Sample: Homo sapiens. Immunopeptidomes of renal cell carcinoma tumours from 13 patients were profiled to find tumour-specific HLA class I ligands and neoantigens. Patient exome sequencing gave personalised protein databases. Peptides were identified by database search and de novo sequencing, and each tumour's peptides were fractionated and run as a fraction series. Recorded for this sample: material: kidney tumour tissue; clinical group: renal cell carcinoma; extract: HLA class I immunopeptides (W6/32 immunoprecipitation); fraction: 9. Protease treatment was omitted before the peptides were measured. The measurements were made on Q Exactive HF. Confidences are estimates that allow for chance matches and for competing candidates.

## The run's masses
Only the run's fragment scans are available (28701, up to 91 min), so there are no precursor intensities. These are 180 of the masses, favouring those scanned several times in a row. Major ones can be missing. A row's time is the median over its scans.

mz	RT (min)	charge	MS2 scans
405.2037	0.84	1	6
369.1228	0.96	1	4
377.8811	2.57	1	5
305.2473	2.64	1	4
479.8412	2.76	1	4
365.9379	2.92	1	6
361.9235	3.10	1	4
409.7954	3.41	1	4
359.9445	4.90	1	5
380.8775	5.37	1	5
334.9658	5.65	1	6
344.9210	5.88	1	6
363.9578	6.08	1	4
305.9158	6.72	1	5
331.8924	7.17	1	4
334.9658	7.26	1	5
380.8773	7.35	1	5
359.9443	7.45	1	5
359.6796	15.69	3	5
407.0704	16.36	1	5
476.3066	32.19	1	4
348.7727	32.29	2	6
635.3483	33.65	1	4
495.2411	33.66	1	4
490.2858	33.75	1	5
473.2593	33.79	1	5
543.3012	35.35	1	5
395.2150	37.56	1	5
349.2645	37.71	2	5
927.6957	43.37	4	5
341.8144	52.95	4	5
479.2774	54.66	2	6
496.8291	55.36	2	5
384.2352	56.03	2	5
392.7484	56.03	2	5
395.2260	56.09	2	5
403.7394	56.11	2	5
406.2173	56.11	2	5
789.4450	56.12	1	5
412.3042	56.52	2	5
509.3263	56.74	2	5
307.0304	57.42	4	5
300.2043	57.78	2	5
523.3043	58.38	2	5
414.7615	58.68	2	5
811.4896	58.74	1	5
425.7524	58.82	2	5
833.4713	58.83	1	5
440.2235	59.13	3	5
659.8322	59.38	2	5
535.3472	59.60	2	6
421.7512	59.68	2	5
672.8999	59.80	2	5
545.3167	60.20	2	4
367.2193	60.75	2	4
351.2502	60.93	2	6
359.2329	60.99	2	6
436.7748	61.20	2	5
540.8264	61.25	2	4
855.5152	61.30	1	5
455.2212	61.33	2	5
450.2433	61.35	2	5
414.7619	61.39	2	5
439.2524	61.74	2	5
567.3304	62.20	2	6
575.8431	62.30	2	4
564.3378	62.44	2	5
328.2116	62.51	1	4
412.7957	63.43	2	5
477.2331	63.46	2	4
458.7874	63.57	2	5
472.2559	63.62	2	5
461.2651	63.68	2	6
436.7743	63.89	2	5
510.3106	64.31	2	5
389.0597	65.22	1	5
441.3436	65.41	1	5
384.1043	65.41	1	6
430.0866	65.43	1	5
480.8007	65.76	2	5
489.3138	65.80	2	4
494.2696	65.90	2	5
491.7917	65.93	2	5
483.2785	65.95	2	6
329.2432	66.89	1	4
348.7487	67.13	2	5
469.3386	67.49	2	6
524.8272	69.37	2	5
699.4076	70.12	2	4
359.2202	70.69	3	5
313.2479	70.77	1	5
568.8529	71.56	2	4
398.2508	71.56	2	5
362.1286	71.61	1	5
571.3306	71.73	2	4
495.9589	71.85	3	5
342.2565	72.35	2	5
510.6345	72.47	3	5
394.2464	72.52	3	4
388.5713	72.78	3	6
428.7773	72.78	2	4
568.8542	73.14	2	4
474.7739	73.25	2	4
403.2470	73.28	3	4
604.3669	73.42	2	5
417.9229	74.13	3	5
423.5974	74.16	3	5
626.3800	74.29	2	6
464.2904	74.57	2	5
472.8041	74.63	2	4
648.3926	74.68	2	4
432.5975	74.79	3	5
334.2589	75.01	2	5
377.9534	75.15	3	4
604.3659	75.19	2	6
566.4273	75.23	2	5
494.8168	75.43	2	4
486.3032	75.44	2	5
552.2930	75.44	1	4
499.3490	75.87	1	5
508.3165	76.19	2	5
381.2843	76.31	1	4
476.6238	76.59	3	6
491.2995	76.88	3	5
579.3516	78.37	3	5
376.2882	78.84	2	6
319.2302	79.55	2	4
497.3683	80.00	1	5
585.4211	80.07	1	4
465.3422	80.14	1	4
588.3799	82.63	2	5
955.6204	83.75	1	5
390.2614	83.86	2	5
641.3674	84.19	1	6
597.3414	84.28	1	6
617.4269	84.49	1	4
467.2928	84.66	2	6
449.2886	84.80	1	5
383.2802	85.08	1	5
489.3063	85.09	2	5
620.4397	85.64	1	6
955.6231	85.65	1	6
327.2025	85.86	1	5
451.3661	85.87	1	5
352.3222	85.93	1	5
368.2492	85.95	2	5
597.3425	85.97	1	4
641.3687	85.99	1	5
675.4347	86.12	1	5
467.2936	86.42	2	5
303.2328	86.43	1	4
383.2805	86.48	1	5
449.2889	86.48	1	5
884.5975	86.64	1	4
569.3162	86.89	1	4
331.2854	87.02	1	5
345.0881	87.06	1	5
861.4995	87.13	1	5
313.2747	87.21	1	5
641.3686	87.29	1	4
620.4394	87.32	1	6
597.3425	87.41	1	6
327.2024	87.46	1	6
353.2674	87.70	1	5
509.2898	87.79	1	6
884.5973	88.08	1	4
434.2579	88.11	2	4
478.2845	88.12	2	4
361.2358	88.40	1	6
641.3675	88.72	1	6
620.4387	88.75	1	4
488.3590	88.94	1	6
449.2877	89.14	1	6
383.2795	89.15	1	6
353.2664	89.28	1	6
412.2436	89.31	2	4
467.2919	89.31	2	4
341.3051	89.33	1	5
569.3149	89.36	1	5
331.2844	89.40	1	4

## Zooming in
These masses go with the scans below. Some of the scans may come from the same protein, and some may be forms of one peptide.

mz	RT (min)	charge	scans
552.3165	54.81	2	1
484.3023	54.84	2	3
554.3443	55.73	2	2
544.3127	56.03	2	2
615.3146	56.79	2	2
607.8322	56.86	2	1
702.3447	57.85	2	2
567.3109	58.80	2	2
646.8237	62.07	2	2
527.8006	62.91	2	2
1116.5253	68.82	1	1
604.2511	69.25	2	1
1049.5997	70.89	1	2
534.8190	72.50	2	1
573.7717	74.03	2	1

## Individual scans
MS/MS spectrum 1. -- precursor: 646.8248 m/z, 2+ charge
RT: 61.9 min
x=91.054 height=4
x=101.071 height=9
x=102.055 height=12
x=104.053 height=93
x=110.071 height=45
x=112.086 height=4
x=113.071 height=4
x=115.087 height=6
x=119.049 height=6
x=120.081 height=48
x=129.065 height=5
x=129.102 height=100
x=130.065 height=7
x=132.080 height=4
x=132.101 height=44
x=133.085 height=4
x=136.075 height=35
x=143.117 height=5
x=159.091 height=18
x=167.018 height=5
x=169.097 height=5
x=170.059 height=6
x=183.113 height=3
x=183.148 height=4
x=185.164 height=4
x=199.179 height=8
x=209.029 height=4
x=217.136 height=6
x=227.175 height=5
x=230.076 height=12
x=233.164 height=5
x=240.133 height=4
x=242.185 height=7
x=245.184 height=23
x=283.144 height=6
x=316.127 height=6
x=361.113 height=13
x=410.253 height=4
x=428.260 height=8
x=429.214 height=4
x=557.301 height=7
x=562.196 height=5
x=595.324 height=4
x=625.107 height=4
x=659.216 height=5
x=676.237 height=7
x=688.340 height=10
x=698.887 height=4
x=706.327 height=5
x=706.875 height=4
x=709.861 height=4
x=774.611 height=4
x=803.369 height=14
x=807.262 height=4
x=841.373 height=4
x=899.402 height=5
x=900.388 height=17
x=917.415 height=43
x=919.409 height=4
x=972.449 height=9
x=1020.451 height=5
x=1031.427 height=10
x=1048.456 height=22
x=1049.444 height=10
Matches:
  KLWEMDNMLI, 99%
Source protein: MORF4 family-associated protein 1-like 1 (MRFAP1L1, Q96HT8) (or a close relative)
Annotation: 102.055 [imm E] | 104.053 [imm M] | 132.101 [y1] | 159.091 [imm W] | 227.175 [y2-H2O] | 230.076 [internal DN] | 242.185 [b2] | 245.184 [y2] | 316.127 [internal WE] | 361.113 [internal MDN] | 410.253 [b3-H2O] | 428.260 [b3] | 557.301 [b4] | 562.196 [internal WEMD] | 688.340 [b5] | 803.369 [b6] | 899.402 [b7-H2O] | 900.388 [b7-NH3] | 917.415 [b7] | 1020.451 [a8] | 1031.427 [b8-NH3] | 1048.456 [b8]

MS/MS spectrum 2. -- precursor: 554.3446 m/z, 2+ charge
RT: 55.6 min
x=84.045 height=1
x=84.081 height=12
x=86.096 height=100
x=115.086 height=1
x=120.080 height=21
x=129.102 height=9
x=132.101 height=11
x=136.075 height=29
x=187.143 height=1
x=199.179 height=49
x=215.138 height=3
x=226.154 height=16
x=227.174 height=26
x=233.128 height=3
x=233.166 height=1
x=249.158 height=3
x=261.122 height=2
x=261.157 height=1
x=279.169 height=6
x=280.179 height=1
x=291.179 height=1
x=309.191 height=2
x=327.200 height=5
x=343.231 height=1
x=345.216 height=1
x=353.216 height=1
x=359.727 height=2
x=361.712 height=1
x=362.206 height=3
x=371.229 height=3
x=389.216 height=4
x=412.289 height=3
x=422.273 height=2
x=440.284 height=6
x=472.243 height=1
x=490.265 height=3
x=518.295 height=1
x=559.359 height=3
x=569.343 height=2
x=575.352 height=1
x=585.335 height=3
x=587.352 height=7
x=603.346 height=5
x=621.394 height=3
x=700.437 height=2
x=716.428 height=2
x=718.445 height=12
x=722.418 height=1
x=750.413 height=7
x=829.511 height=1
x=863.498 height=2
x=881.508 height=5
Matches:
  ILYPKTLFL, 95%
Source protein: Protein phosphatase 3 catalytic subunit alpha (PPP3CA, Q08209)
Annotation: 84.081 [imm K-NH3] | 86.096 [imm L/I] | 120.080 [imm F] | 132.101 [y1] | 136.075 [imm Y] | 187.143 [internal TL-CO] | 199.179 [a2] | 215.138 [internal TL] | 226.154 [internal PK] | 227.174 [b2] | 233.128 [internal YP-CO] | 261.122 [internal YP] | 261.157 [y2-H2O] | 279.169 [y2] | 309.191 [internal PKT-H2O] | 327.200 [internal PKT] | 343.231 [internal KTL] | 359.727 [y6++] | 362.206 [internal TLF] | 389.216 [internal YPK] | 440.284 [internal PKTL] | 490.265 [internal YPKT] | 587.352 [internal PKTLF] | 621.394 [y5] | 700.437 [y6-H2O] | 716.428 [b6] | 718.445 [y6] | 829.511 [b7] | 863.498 [y7-H2O] | 881.508 [y7]

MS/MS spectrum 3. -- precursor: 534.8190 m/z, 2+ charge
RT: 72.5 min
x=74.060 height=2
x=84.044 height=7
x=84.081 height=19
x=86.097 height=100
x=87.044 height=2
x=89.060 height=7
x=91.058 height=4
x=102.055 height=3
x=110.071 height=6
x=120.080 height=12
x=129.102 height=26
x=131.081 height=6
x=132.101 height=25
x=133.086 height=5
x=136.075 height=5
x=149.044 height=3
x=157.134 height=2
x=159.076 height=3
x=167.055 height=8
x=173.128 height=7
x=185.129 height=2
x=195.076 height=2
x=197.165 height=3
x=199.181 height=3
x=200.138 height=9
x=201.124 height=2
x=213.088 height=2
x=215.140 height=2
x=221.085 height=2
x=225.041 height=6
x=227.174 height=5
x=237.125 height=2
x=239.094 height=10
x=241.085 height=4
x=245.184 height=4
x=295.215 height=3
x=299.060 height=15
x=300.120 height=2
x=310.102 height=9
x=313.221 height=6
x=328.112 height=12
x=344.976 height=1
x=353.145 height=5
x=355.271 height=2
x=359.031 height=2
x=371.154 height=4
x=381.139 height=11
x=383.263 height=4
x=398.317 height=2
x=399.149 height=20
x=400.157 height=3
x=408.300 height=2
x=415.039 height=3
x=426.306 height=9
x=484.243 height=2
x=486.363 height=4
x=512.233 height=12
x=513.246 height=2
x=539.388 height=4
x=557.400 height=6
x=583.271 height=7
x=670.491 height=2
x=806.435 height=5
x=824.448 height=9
Matches:
  [Gln->pyro-Glu]-QESALAKLLL, 99%
Source protein: Transmembrane protein 176A (TMEM176A, Q96HP8)
Annotation: 84.044 [a1] | 84.081 [imm K-NH3] | 86.097 [imm L/I] | 102.055 [imm E] | 131.081 [internal SA-CO] | 132.101 [y1] | 157.134 [internal AL-CO] | 159.076 [internal SA] | 185.129 [internal AL] | 200.138 [internal AK] | 213.088 [a2] | 227.174 [y2-H2O] | 245.184 [y2] | 300.120 [a3] | 310.102 [b3-H2O] | 313.221 [internal LAK] | 328.112 [b3] | 355.271 [internal KLL] | 371.154 [a4] | 381.139 [b4-H2O] | 399.149 [b4] | 426.306 [internal LAKL] | 486.363 [y4] | 512.233 [b5] | 557.400 [y5] | 583.271 [b6] | 806.435 [b8-H2O] | 824.448 [b8]

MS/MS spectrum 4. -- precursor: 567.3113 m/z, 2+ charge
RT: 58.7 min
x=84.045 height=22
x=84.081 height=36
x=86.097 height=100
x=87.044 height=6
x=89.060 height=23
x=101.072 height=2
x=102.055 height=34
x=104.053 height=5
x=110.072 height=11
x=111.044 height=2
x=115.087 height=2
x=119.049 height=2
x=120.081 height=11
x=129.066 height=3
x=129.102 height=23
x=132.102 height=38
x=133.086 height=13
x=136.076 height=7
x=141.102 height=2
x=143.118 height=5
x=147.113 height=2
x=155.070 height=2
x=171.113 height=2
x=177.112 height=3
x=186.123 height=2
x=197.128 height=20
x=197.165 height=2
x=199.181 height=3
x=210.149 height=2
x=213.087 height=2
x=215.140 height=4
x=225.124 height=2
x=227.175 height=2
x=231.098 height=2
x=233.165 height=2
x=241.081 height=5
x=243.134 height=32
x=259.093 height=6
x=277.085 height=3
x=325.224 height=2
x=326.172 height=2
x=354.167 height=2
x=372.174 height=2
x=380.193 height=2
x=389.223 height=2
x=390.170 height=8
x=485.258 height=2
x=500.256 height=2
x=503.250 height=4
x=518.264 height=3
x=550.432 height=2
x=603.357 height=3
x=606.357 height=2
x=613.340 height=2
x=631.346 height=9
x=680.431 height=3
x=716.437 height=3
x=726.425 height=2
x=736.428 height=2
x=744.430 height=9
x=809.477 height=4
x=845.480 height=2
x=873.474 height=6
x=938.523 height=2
Matches:
  KLM[Oxidation]ELLEEI, 95%
Source protein: N-alpha-acetyltransferase 20 (NAA20, P61599)
Annotation: 84.045 [imm E-H2O] | 84.081 [imm K-NH3] | 86.097 [imm L/I] | 102.055 [imm E] | 104.053 [imm M] | 132.102 [y1] | 199.181 [internal LL-CO] | 227.175 [internal LL] | 231.098 [internal EE-CO] | 241.081 [internal EE-H2O] | 243.134 [y2-H2O] | 259.093 [internal EE] | 277.085 [internal M[Oxidation]E] | 325.224 [b3-CH4SO] | 372.174 [y3-H2O] | 389.223 [b3] | 390.170 [internal LM[Oxidation]E] | 485.258 [y4-H2O] | 500.256 [b4-H2O] | 503.250 [internal LM[Oxidation]EL] | 518.264 [b4] | 603.357 [a5] | 613.340 [b5-H2O] | 631.346 [b5] | 680.431 [b6-CH4SO] | 716.437 [a6] | 726.425 [b6-H2O] | 744.430 [b6] | 809.477 [b7-CH4SO] | 845.480 [a7] | 873.474 [b7] | 938.523 [b8-CH4SO]

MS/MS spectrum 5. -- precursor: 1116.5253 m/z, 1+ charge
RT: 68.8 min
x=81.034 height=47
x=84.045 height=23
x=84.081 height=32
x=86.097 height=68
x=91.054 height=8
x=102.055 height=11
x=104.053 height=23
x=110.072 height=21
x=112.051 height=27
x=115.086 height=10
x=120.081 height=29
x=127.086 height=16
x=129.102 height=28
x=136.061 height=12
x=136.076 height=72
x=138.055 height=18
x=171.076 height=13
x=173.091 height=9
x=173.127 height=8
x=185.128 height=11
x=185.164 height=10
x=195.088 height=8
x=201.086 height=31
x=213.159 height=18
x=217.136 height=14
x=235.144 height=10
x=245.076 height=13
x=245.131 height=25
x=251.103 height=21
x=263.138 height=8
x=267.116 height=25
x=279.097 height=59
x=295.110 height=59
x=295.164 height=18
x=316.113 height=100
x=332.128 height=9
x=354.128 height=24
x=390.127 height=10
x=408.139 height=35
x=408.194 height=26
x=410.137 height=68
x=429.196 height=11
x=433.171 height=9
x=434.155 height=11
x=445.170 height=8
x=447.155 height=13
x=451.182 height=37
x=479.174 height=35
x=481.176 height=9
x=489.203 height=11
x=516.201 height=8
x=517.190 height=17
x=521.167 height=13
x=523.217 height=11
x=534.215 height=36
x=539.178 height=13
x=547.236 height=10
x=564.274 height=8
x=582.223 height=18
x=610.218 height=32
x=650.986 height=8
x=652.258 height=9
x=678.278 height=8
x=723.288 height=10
Matches:
  AEDYMIVYL, 99%
Source protein: Caytaxin (ATCAY, Q86WG3) (or a close relative)
Annotation: 84.045 [imm E-H2O] | 86.097 [imm L/I] | 102.055 [imm E] | 104.053 [imm M] | 136.076 [imm Y] | 173.091 [a2] | 201.086 [b2] | 295.164 [y2] | 316.113 [b3] | 390.127 [internal EDY-H2O] | 408.139 [internal EDY] | 408.194 [internal YMI] | 410.137 [internal DYM] | 451.182 [a4] | 479.174 [b4] | 523.217 [internal DYMI] | 539.178 [internal EDYM] | 582.223 [a5] | 610.218 [b5]

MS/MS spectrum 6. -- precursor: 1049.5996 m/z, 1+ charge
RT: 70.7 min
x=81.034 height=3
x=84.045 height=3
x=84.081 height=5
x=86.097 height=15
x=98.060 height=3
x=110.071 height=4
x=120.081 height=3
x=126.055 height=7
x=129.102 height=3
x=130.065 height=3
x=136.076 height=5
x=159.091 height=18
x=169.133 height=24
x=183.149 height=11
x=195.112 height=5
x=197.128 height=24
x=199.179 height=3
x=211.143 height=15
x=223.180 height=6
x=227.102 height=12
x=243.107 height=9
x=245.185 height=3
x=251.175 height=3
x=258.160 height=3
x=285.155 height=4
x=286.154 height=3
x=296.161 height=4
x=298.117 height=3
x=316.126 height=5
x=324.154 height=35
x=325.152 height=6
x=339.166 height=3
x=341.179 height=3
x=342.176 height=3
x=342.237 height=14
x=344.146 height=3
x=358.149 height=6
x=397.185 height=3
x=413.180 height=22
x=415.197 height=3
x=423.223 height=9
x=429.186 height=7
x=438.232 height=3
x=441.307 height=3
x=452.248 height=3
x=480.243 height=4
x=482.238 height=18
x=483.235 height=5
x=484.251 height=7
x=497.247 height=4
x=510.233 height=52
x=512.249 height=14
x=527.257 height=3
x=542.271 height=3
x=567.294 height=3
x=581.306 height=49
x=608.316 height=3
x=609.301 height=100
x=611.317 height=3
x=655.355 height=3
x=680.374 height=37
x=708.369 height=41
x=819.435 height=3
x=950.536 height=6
Matches:
  VPPEWVPII, 90%
Source protein: Large proline-rich protein BAG6 (BAG6, P46379)
Annotation: 84.045 [imm E-H2O] | 86.097 [imm L/I] | 159.091 [imm W] | 169.133 [a2] | 197.128 [b2] | 245.185 [y2] | 324.154 [internal PPE] | 342.237 [y3] | 397.185 [internal EWV-H2O] | 413.180 [internal PEW] | 415.197 [internal EWV] | 423.223 [b4] | 441.307 [y4] | 510.233 [internal PPEW] | 512.249 [internal PEWV] | 581.306 [a5] | 609.301 [b5] | 680.374 [a6] | 708.369 [b6] | 950.536 [y8]

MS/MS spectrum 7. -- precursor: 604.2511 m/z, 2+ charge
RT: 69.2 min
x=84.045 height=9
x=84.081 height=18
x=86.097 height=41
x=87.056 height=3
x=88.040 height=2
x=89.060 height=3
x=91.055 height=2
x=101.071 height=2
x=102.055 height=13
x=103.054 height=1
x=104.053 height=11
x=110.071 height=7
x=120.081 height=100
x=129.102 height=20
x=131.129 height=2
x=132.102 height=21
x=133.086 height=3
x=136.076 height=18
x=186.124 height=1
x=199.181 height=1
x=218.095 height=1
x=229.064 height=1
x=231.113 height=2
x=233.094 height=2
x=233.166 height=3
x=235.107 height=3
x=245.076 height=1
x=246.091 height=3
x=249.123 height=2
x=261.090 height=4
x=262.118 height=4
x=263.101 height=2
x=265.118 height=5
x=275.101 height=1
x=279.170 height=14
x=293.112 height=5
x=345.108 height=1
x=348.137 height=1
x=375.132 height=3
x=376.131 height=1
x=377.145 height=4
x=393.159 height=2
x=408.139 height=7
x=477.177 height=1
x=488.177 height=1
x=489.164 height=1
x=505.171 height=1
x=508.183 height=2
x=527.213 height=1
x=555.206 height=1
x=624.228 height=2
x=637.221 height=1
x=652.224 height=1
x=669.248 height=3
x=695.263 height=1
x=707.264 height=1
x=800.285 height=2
Matches:
  YEDFNMEFL, 99%
Source protein: 3 beta-hydroxysteroid dehydrogenase type 7 (HSD3B7, Q9H2F3)
Annotation: 84.045 [imm E-H2O] | 86.097 [imm L/I] | 87.056 [imm N] | 88.040 [imm D] | 102.055 [imm E] | 104.053 [imm M] | 120.081 [imm F] | 132.102 [y1] | 136.076 [imm Y] | 218.095 [internal NM-CO] | 233.094 [internal ME-CO] | 235.107 [internal DF-CO] | 245.076 [internal ED] | 246.091 [internal NM] | 261.090 [internal ME] | 262.118 [internal FN] | 263.101 [internal DF] | 265.118 [a2] | 275.101 [b2-H2O] | 279.170 [y2] | 293.112 [b2] | 375.132 [internal NME] | 377.145 [internal DFN] | 393.159 [internal FNM] | 408.139 [b3] | 508.183 [internal DFNM] | 527.213 [a4] | 555.206 [b4] | 652.224 [b5-NH3] | 669.248 [b5] | 800.285 [b6]

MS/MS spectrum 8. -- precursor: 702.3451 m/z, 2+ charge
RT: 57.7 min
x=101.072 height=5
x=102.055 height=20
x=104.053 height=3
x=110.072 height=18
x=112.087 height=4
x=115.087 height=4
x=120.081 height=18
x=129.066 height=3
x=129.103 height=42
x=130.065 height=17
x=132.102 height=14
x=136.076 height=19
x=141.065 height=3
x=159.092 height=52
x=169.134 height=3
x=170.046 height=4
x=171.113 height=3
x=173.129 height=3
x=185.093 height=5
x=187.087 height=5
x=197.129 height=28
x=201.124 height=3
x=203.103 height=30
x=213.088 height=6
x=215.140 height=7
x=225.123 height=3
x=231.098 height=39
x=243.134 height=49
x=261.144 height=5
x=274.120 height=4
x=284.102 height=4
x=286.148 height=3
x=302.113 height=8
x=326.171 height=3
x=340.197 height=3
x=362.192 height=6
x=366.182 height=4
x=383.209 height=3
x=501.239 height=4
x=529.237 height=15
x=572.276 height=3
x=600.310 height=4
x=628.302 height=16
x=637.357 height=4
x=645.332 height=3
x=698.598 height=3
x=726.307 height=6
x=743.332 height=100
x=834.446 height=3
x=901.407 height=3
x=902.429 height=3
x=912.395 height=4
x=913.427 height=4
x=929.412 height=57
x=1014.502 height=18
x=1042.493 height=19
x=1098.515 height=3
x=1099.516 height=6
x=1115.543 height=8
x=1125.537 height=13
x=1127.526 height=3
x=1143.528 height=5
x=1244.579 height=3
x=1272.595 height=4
Matches:
  RENEVDWLTEL, 99%
Source protein: HMG box-containing protein 1 (HBP1, O60381)
Annotation: 102.055 [imm E] | 112.087 [imm R-NH3] | 132.102 [y1] | 159.092 [imm W] | 197.129 [internal LT-H2O] | 203.103 [internal TE-CO] | 213.088 [internal TE-H2O] | 215.140 [internal LT] | 231.098 [internal TE] | 243.134 [y2-H2O] | 261.144 [y2] | 274.120 [internal DW-CO] | 286.148 [b2] | 302.113 [internal DW] | 362.192 [y3] | 501.239 [a4] | 529.237 [b4] | 572.276 [b9++] | 600.310 [a5] | 628.302 [b5] | 726.307 [b6-NH3] | 743.332 [b6] | 912.395 [b7-NH3] | 929.412 [b7] | 1014.502 [a8] | 1042.493 [b8] | 1125.537 [b9-H2O] | 1272.595 [b10]

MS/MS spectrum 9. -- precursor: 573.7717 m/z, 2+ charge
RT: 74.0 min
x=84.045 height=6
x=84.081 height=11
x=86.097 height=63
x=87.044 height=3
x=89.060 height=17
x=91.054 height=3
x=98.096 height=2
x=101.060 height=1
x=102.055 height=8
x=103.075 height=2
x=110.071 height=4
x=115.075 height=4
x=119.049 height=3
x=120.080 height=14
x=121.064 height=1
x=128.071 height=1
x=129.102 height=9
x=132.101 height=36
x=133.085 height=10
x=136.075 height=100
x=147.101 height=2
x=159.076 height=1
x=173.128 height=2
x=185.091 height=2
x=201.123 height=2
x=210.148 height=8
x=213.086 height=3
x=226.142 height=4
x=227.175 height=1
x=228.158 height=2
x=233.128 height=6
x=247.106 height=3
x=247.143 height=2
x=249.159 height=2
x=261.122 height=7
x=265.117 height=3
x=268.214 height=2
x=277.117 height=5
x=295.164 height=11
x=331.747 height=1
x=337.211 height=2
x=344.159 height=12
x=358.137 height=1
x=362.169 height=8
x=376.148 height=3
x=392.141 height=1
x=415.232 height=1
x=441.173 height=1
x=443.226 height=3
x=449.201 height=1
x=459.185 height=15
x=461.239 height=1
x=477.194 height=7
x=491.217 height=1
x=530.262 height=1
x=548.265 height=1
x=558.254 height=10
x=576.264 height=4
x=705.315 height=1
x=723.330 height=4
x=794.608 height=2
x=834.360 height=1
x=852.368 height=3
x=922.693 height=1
Matches:
  DPYTVFEYI, 95%
Source protein: Adenylate kinase 8 (AK8, Q96MA6)
Annotation: 84.045 [imm E-H2O] | 86.097 [imm L/I] | 102.055 [imm E] | 120.080 [imm F] | 132.101 [y1] | 136.075 [imm Y] | 173.128 [internal TV-CO] | 185.091 [a2] | 201.123 [internal TV] | 213.086 [b2] | 233.128 [internal PY-CO] | 247.106 [internal YT-H2O] | 247.143 [internal VF] | 261.122 [internal PY] | 265.117 [internal YT] | 277.117 [internal FE] | 295.164 [y2] | 344.159 [internal PYT-H2O] | 358.137 [b3-H2O] | 362.169 [internal PYT] | 376.148 [b3] | 449.201 [a4] | 459.185 [b4-H2O] | 461.239 [internal PYTV] | 477.194 [b4] | 548.265 [a5] | 558.254 [b5-H2O] | 576.264 [b5] | 705.315 [b6-H2O] | 723.330 [b6] | 834.360 [b7-H2O] | 852.368 [b7]

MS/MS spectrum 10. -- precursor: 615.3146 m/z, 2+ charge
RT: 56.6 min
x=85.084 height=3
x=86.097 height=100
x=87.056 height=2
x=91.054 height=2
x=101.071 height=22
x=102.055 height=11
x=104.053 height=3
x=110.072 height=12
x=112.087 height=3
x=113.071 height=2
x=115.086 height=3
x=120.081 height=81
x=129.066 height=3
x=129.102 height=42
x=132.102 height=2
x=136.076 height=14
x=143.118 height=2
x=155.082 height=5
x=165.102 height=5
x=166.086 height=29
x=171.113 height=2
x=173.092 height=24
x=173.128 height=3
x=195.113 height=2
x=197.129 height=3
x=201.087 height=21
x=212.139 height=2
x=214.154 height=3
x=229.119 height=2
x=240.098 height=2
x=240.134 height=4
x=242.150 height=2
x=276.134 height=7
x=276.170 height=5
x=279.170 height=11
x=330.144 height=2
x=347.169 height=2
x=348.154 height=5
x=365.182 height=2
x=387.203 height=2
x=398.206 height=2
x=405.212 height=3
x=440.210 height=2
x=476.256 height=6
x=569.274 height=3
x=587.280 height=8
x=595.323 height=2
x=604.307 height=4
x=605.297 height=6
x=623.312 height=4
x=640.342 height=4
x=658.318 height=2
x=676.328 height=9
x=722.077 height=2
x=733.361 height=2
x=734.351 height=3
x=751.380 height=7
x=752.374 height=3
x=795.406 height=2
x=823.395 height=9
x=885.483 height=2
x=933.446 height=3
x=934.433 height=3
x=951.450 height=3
Matches:
  AEFKEAFQLF, 98%
Source protein: Myosin light polypeptide 6 (MYL6, P60660)
Annotation: 86.097 [imm L/I] | 101.071 [imm Q] | 102.055 [imm E] | 120.081 [imm F] | 166.086 [y1] | 173.092 [a2] | 201.087 [b2] | 214.154 [internal QL-CO] | 242.150 [internal QL] | 276.134 [internal FQ] | 276.170 [internal FK] | 279.170 [y2] | 330.144 [b3-H2O] | 347.169 [internal AFQ] | 348.154 [b3] | 387.203 [internal EFK-H2O] | 405.212 [internal EFK] | 476.256 [b4] | 587.280 [b5-H2O] | 605.297 [b5] | 658.318 [b6-H2O] | 676.328 [b6] | 795.406 [a7] | 823.395 [b7] | 933.446 [b8-H2O] | 934.433 [b8-NH3] | 951.450 [b8]

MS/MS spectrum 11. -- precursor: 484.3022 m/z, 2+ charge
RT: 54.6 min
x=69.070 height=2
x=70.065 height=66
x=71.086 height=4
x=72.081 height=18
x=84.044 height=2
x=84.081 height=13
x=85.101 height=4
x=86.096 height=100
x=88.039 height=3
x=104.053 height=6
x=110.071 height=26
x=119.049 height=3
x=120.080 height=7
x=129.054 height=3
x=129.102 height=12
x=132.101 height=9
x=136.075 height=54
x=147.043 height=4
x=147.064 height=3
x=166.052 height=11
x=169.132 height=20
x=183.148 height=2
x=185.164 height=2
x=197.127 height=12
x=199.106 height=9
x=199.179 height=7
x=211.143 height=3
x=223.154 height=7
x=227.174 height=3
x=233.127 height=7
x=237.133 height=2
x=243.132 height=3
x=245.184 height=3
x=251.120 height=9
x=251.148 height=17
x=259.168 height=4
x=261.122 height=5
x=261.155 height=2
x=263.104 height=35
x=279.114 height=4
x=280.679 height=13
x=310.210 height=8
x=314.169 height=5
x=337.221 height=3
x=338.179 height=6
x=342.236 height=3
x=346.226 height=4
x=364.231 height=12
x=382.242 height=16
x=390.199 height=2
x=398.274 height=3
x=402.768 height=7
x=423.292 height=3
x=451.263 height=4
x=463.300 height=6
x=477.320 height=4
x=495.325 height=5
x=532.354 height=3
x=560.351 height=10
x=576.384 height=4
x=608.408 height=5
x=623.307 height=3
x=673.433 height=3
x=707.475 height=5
Matches:
  YPVIIHLI, 99%
Source protein: Very long chain fatty acid elongase 1 (ELOVL1, Q9BW60)
Annotation: 70.065 [imm P] | 72.081 [imm V] | 86.096 [imm L/I] | 110.071 [imm H] | 132.101 [y1] | 136.075 [imm Y] | 169.132 [internal PV-CO] | 197.127 [internal PV] | 223.154 [internal IH-CO] | 227.174 [y2-H2O] | 233.127 [a2] | 245.184 [y2] | 251.148 [internal IH] | 261.122 [b2] | 310.210 [internal PVI] | 364.231 [y3-H2O] | 382.242 [y3] | 402.768 [y7++] | 423.292 [internal PVII] | 463.300 [internal VIIH] | 495.325 [y4] | 560.351 [internal PVIIH] | 608.408 [y5] | 673.433 [internal PVIIHL] | 707.475 [y6]

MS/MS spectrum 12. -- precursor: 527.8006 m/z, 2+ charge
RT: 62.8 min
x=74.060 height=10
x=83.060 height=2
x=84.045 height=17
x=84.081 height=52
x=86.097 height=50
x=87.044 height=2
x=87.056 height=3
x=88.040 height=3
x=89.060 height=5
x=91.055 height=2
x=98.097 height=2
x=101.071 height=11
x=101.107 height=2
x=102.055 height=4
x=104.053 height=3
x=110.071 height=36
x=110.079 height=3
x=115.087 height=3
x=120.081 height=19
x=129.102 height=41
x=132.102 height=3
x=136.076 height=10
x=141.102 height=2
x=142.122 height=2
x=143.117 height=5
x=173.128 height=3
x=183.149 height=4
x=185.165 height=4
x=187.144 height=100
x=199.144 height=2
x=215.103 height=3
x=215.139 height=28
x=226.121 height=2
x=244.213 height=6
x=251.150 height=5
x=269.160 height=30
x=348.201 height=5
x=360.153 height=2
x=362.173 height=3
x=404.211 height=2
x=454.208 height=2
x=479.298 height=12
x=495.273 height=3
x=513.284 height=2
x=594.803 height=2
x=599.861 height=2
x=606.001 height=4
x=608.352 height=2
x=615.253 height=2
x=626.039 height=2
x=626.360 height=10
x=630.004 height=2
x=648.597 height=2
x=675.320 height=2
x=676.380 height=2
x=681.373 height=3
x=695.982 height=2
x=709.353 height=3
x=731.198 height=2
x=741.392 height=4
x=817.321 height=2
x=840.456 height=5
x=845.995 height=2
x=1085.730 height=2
Matches:
  TLVDFPLHL, 95%
Source protein: MAP kinase-activating death domain protein (MADD, Q8WXG6)
Annotation: 74.060 [a1] | 86.097 [imm L/I] | 88.040 [imm D] | 110.071 [imm H] | 120.081 [imm F] | 132.102 [y1] | 187.144 [a2] | 215.103 [internal VD] | 215.139 [b2] | 251.150 [y2-H2O] | 269.160 [y2] | 348.201 [internal PLH] | 360.153 [internal DFP] | 362.173 [internal VDF] | 479.298 [y4] | 495.273 [internal FPLH] | 626.360 [y5] | 741.392 [y6] | 840.456 [y7]

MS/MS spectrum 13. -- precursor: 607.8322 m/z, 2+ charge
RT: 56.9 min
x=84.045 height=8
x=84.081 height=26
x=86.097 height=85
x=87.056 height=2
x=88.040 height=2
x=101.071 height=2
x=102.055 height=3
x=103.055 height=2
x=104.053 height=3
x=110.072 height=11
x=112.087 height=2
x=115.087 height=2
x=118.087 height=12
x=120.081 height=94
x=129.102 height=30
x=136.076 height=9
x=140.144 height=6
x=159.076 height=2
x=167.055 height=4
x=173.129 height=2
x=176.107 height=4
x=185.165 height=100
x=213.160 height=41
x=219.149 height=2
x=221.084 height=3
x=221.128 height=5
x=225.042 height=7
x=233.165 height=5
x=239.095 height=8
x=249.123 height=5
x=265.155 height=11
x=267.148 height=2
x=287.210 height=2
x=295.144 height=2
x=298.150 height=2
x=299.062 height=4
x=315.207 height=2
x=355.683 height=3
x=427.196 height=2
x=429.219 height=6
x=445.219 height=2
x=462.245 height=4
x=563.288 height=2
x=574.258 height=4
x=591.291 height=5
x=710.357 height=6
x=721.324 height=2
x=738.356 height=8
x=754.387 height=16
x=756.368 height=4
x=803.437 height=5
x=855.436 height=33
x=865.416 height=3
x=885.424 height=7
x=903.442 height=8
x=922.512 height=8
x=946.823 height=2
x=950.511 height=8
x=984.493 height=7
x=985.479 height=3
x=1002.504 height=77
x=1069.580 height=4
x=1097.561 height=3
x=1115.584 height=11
Matches:
  VLFTGREFFV, 98%
Source protein: N(G),N(G)-dimethylarginine dimethylaminohydrolase 1 (DDAH1, O94760) (or a close relative)
Annotation: 84.045 [imm E-H2O] | 86.097 [imm L/I] | 102.055 [imm E] | 112.087 [imm R-NH3] | 118.087 [y1] | 120.081 [imm F] | 159.076 [internal TG] | 185.165 [a2] | 213.160 [b2] | 221.128 [internal FT-CO] | 249.123 [internal FT] | 265.155 [y2] | 267.148 [internal FF-CO] | 295.144 [internal FF] | 462.245 [internal FTGR] | 754.387 [y6] | 803.437 [b7] | 855.436 [y7] | 922.512 [a8] | 950.511 [b8] | 984.493 [y8-H2O] | 985.479 [y8-NH3] | 1002.504 [y8] | 1115.584 [y9]

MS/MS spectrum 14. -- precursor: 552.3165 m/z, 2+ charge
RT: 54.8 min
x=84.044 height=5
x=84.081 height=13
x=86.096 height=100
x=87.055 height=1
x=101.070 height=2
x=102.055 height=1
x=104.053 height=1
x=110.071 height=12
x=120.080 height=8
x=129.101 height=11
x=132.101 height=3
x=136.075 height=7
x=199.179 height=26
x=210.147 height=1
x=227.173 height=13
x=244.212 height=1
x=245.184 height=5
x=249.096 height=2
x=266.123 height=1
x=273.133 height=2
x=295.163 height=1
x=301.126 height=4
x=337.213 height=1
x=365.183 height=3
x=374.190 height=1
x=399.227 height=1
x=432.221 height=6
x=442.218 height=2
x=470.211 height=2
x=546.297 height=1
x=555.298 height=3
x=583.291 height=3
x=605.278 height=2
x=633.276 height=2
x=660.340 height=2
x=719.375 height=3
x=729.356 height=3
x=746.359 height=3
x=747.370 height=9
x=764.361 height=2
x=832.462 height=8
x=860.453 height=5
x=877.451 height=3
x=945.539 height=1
Matches:
  ILLGFQHYL, 85%
Source protein: Solute carrier family 23 member 1 (SLC23A1, Q9UHI7)
Annotation: 84.044 [imm Q-NH3] | 86.096 [imm L/I] | 101.070 [imm Q] | 110.071 [imm H] | 120.080 [imm F] | 132.101 [y1] | 136.075 [imm Y] | 199.179 [a2] | 227.173 [b2] | 266.123 [internal QH] | 273.133 [internal HY-CO] | 295.163 [y2] | 301.126 [internal HY] | 432.221 [y3] | 470.211 [internal GFQH] | 764.361 [y6] | 877.451 [y7]

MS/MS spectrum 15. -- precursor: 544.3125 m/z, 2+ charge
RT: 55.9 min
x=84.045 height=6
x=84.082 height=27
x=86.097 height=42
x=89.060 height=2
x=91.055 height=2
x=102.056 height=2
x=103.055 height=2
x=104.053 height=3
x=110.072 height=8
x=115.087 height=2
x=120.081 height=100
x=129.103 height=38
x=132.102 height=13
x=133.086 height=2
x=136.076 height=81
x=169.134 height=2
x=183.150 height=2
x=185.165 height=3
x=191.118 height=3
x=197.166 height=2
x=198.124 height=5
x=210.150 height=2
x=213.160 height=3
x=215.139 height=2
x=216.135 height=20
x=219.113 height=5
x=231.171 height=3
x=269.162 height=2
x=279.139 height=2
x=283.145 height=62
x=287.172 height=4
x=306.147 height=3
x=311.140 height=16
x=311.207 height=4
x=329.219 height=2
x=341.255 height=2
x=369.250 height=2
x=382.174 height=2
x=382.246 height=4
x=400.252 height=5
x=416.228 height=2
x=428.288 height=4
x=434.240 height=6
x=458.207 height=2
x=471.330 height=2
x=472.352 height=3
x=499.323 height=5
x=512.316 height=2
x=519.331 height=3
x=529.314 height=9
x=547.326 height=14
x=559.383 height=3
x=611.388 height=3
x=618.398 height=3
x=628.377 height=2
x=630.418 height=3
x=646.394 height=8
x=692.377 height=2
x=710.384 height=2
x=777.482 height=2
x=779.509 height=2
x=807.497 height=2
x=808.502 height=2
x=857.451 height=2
Matches:
  FYFASKLVL, 85%
Source protein: Apoptosis regulator BAX (BAX, Q07812)
Annotation: 84.082 [imm K-NH3] | 86.097 [imm L/I] | 120.081 [imm F] | 132.102 [y1] | 136.076 [imm Y] | 191.118 [internal FA-CO] | 198.124 [internal SK-H2O] | 213.160 [y2-H2O] | 216.135 [internal SK] | 219.113 [internal FA] | 231.171 [y2] | 269.162 [internal ASK-H2O] | 283.145 [a2] | 287.172 [internal ASK] | 306.147 [internal FAS] | 311.140 [b2] | 311.207 [internal SKL-H2O] | 329.219 [internal SKL] | 341.255 [internal KLV] | 382.174 [internal YFA] | 428.288 [internal SKLV] | 434.240 [internal FASK] | 458.207 [b3] | 472.352 [y4] | 559.383 [y5] | 630.418 [y6] | 777.482 [y7] | 857.451 [b7]

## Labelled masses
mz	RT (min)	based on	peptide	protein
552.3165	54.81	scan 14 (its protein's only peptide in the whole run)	ILLGFQHYL	SLC23A1 (rests on one peptide)
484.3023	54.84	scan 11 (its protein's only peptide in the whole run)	YPVIIHLI	ELOVL1 (rests on one peptide)
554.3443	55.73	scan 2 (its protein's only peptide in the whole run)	ILYPKTLFL	PPP3CA (rests on one peptide)
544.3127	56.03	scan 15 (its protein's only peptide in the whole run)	FYFASKLVL	BAX (rests on one peptide)
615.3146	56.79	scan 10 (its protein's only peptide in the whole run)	AEFKEAFQLF	MYL6 (rests on one peptide)
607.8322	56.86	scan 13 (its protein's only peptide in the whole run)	VLFTGREFFV	DDAH1 (or a close relative) (rests on one peptide)
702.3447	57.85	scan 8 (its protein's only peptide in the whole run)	RENEVDWLTEL	HBP1 (rests on one peptide)
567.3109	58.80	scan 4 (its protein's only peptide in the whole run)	KLM[Oxidation]ELLEEI	NAA20 (rests on one peptide)
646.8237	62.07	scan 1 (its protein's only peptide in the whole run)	KLWEMDNMLI	MRFAP1L1 (or a close relative) (rests on one peptide)
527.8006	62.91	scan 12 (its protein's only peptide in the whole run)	TLVDFPLHL	MADD (rests on one peptide)
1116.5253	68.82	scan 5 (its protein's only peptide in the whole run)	AEDYMIVYL	ATCAY (or a close relative) (rests on one peptide)
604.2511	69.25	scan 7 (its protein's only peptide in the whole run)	YEDFNMEFL	HSD3B7 (rests on one peptide)
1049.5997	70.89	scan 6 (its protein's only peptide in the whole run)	VPPEWVPII	BAG6 (rests on one peptide)
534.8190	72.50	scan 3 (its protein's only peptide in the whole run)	[Gln->pyro-Glu]-QESALAKLLL	TMEM176A (rests on one peptide)
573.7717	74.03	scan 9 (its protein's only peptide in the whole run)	DPYTVFEYI	AK8 (rests on one peptide)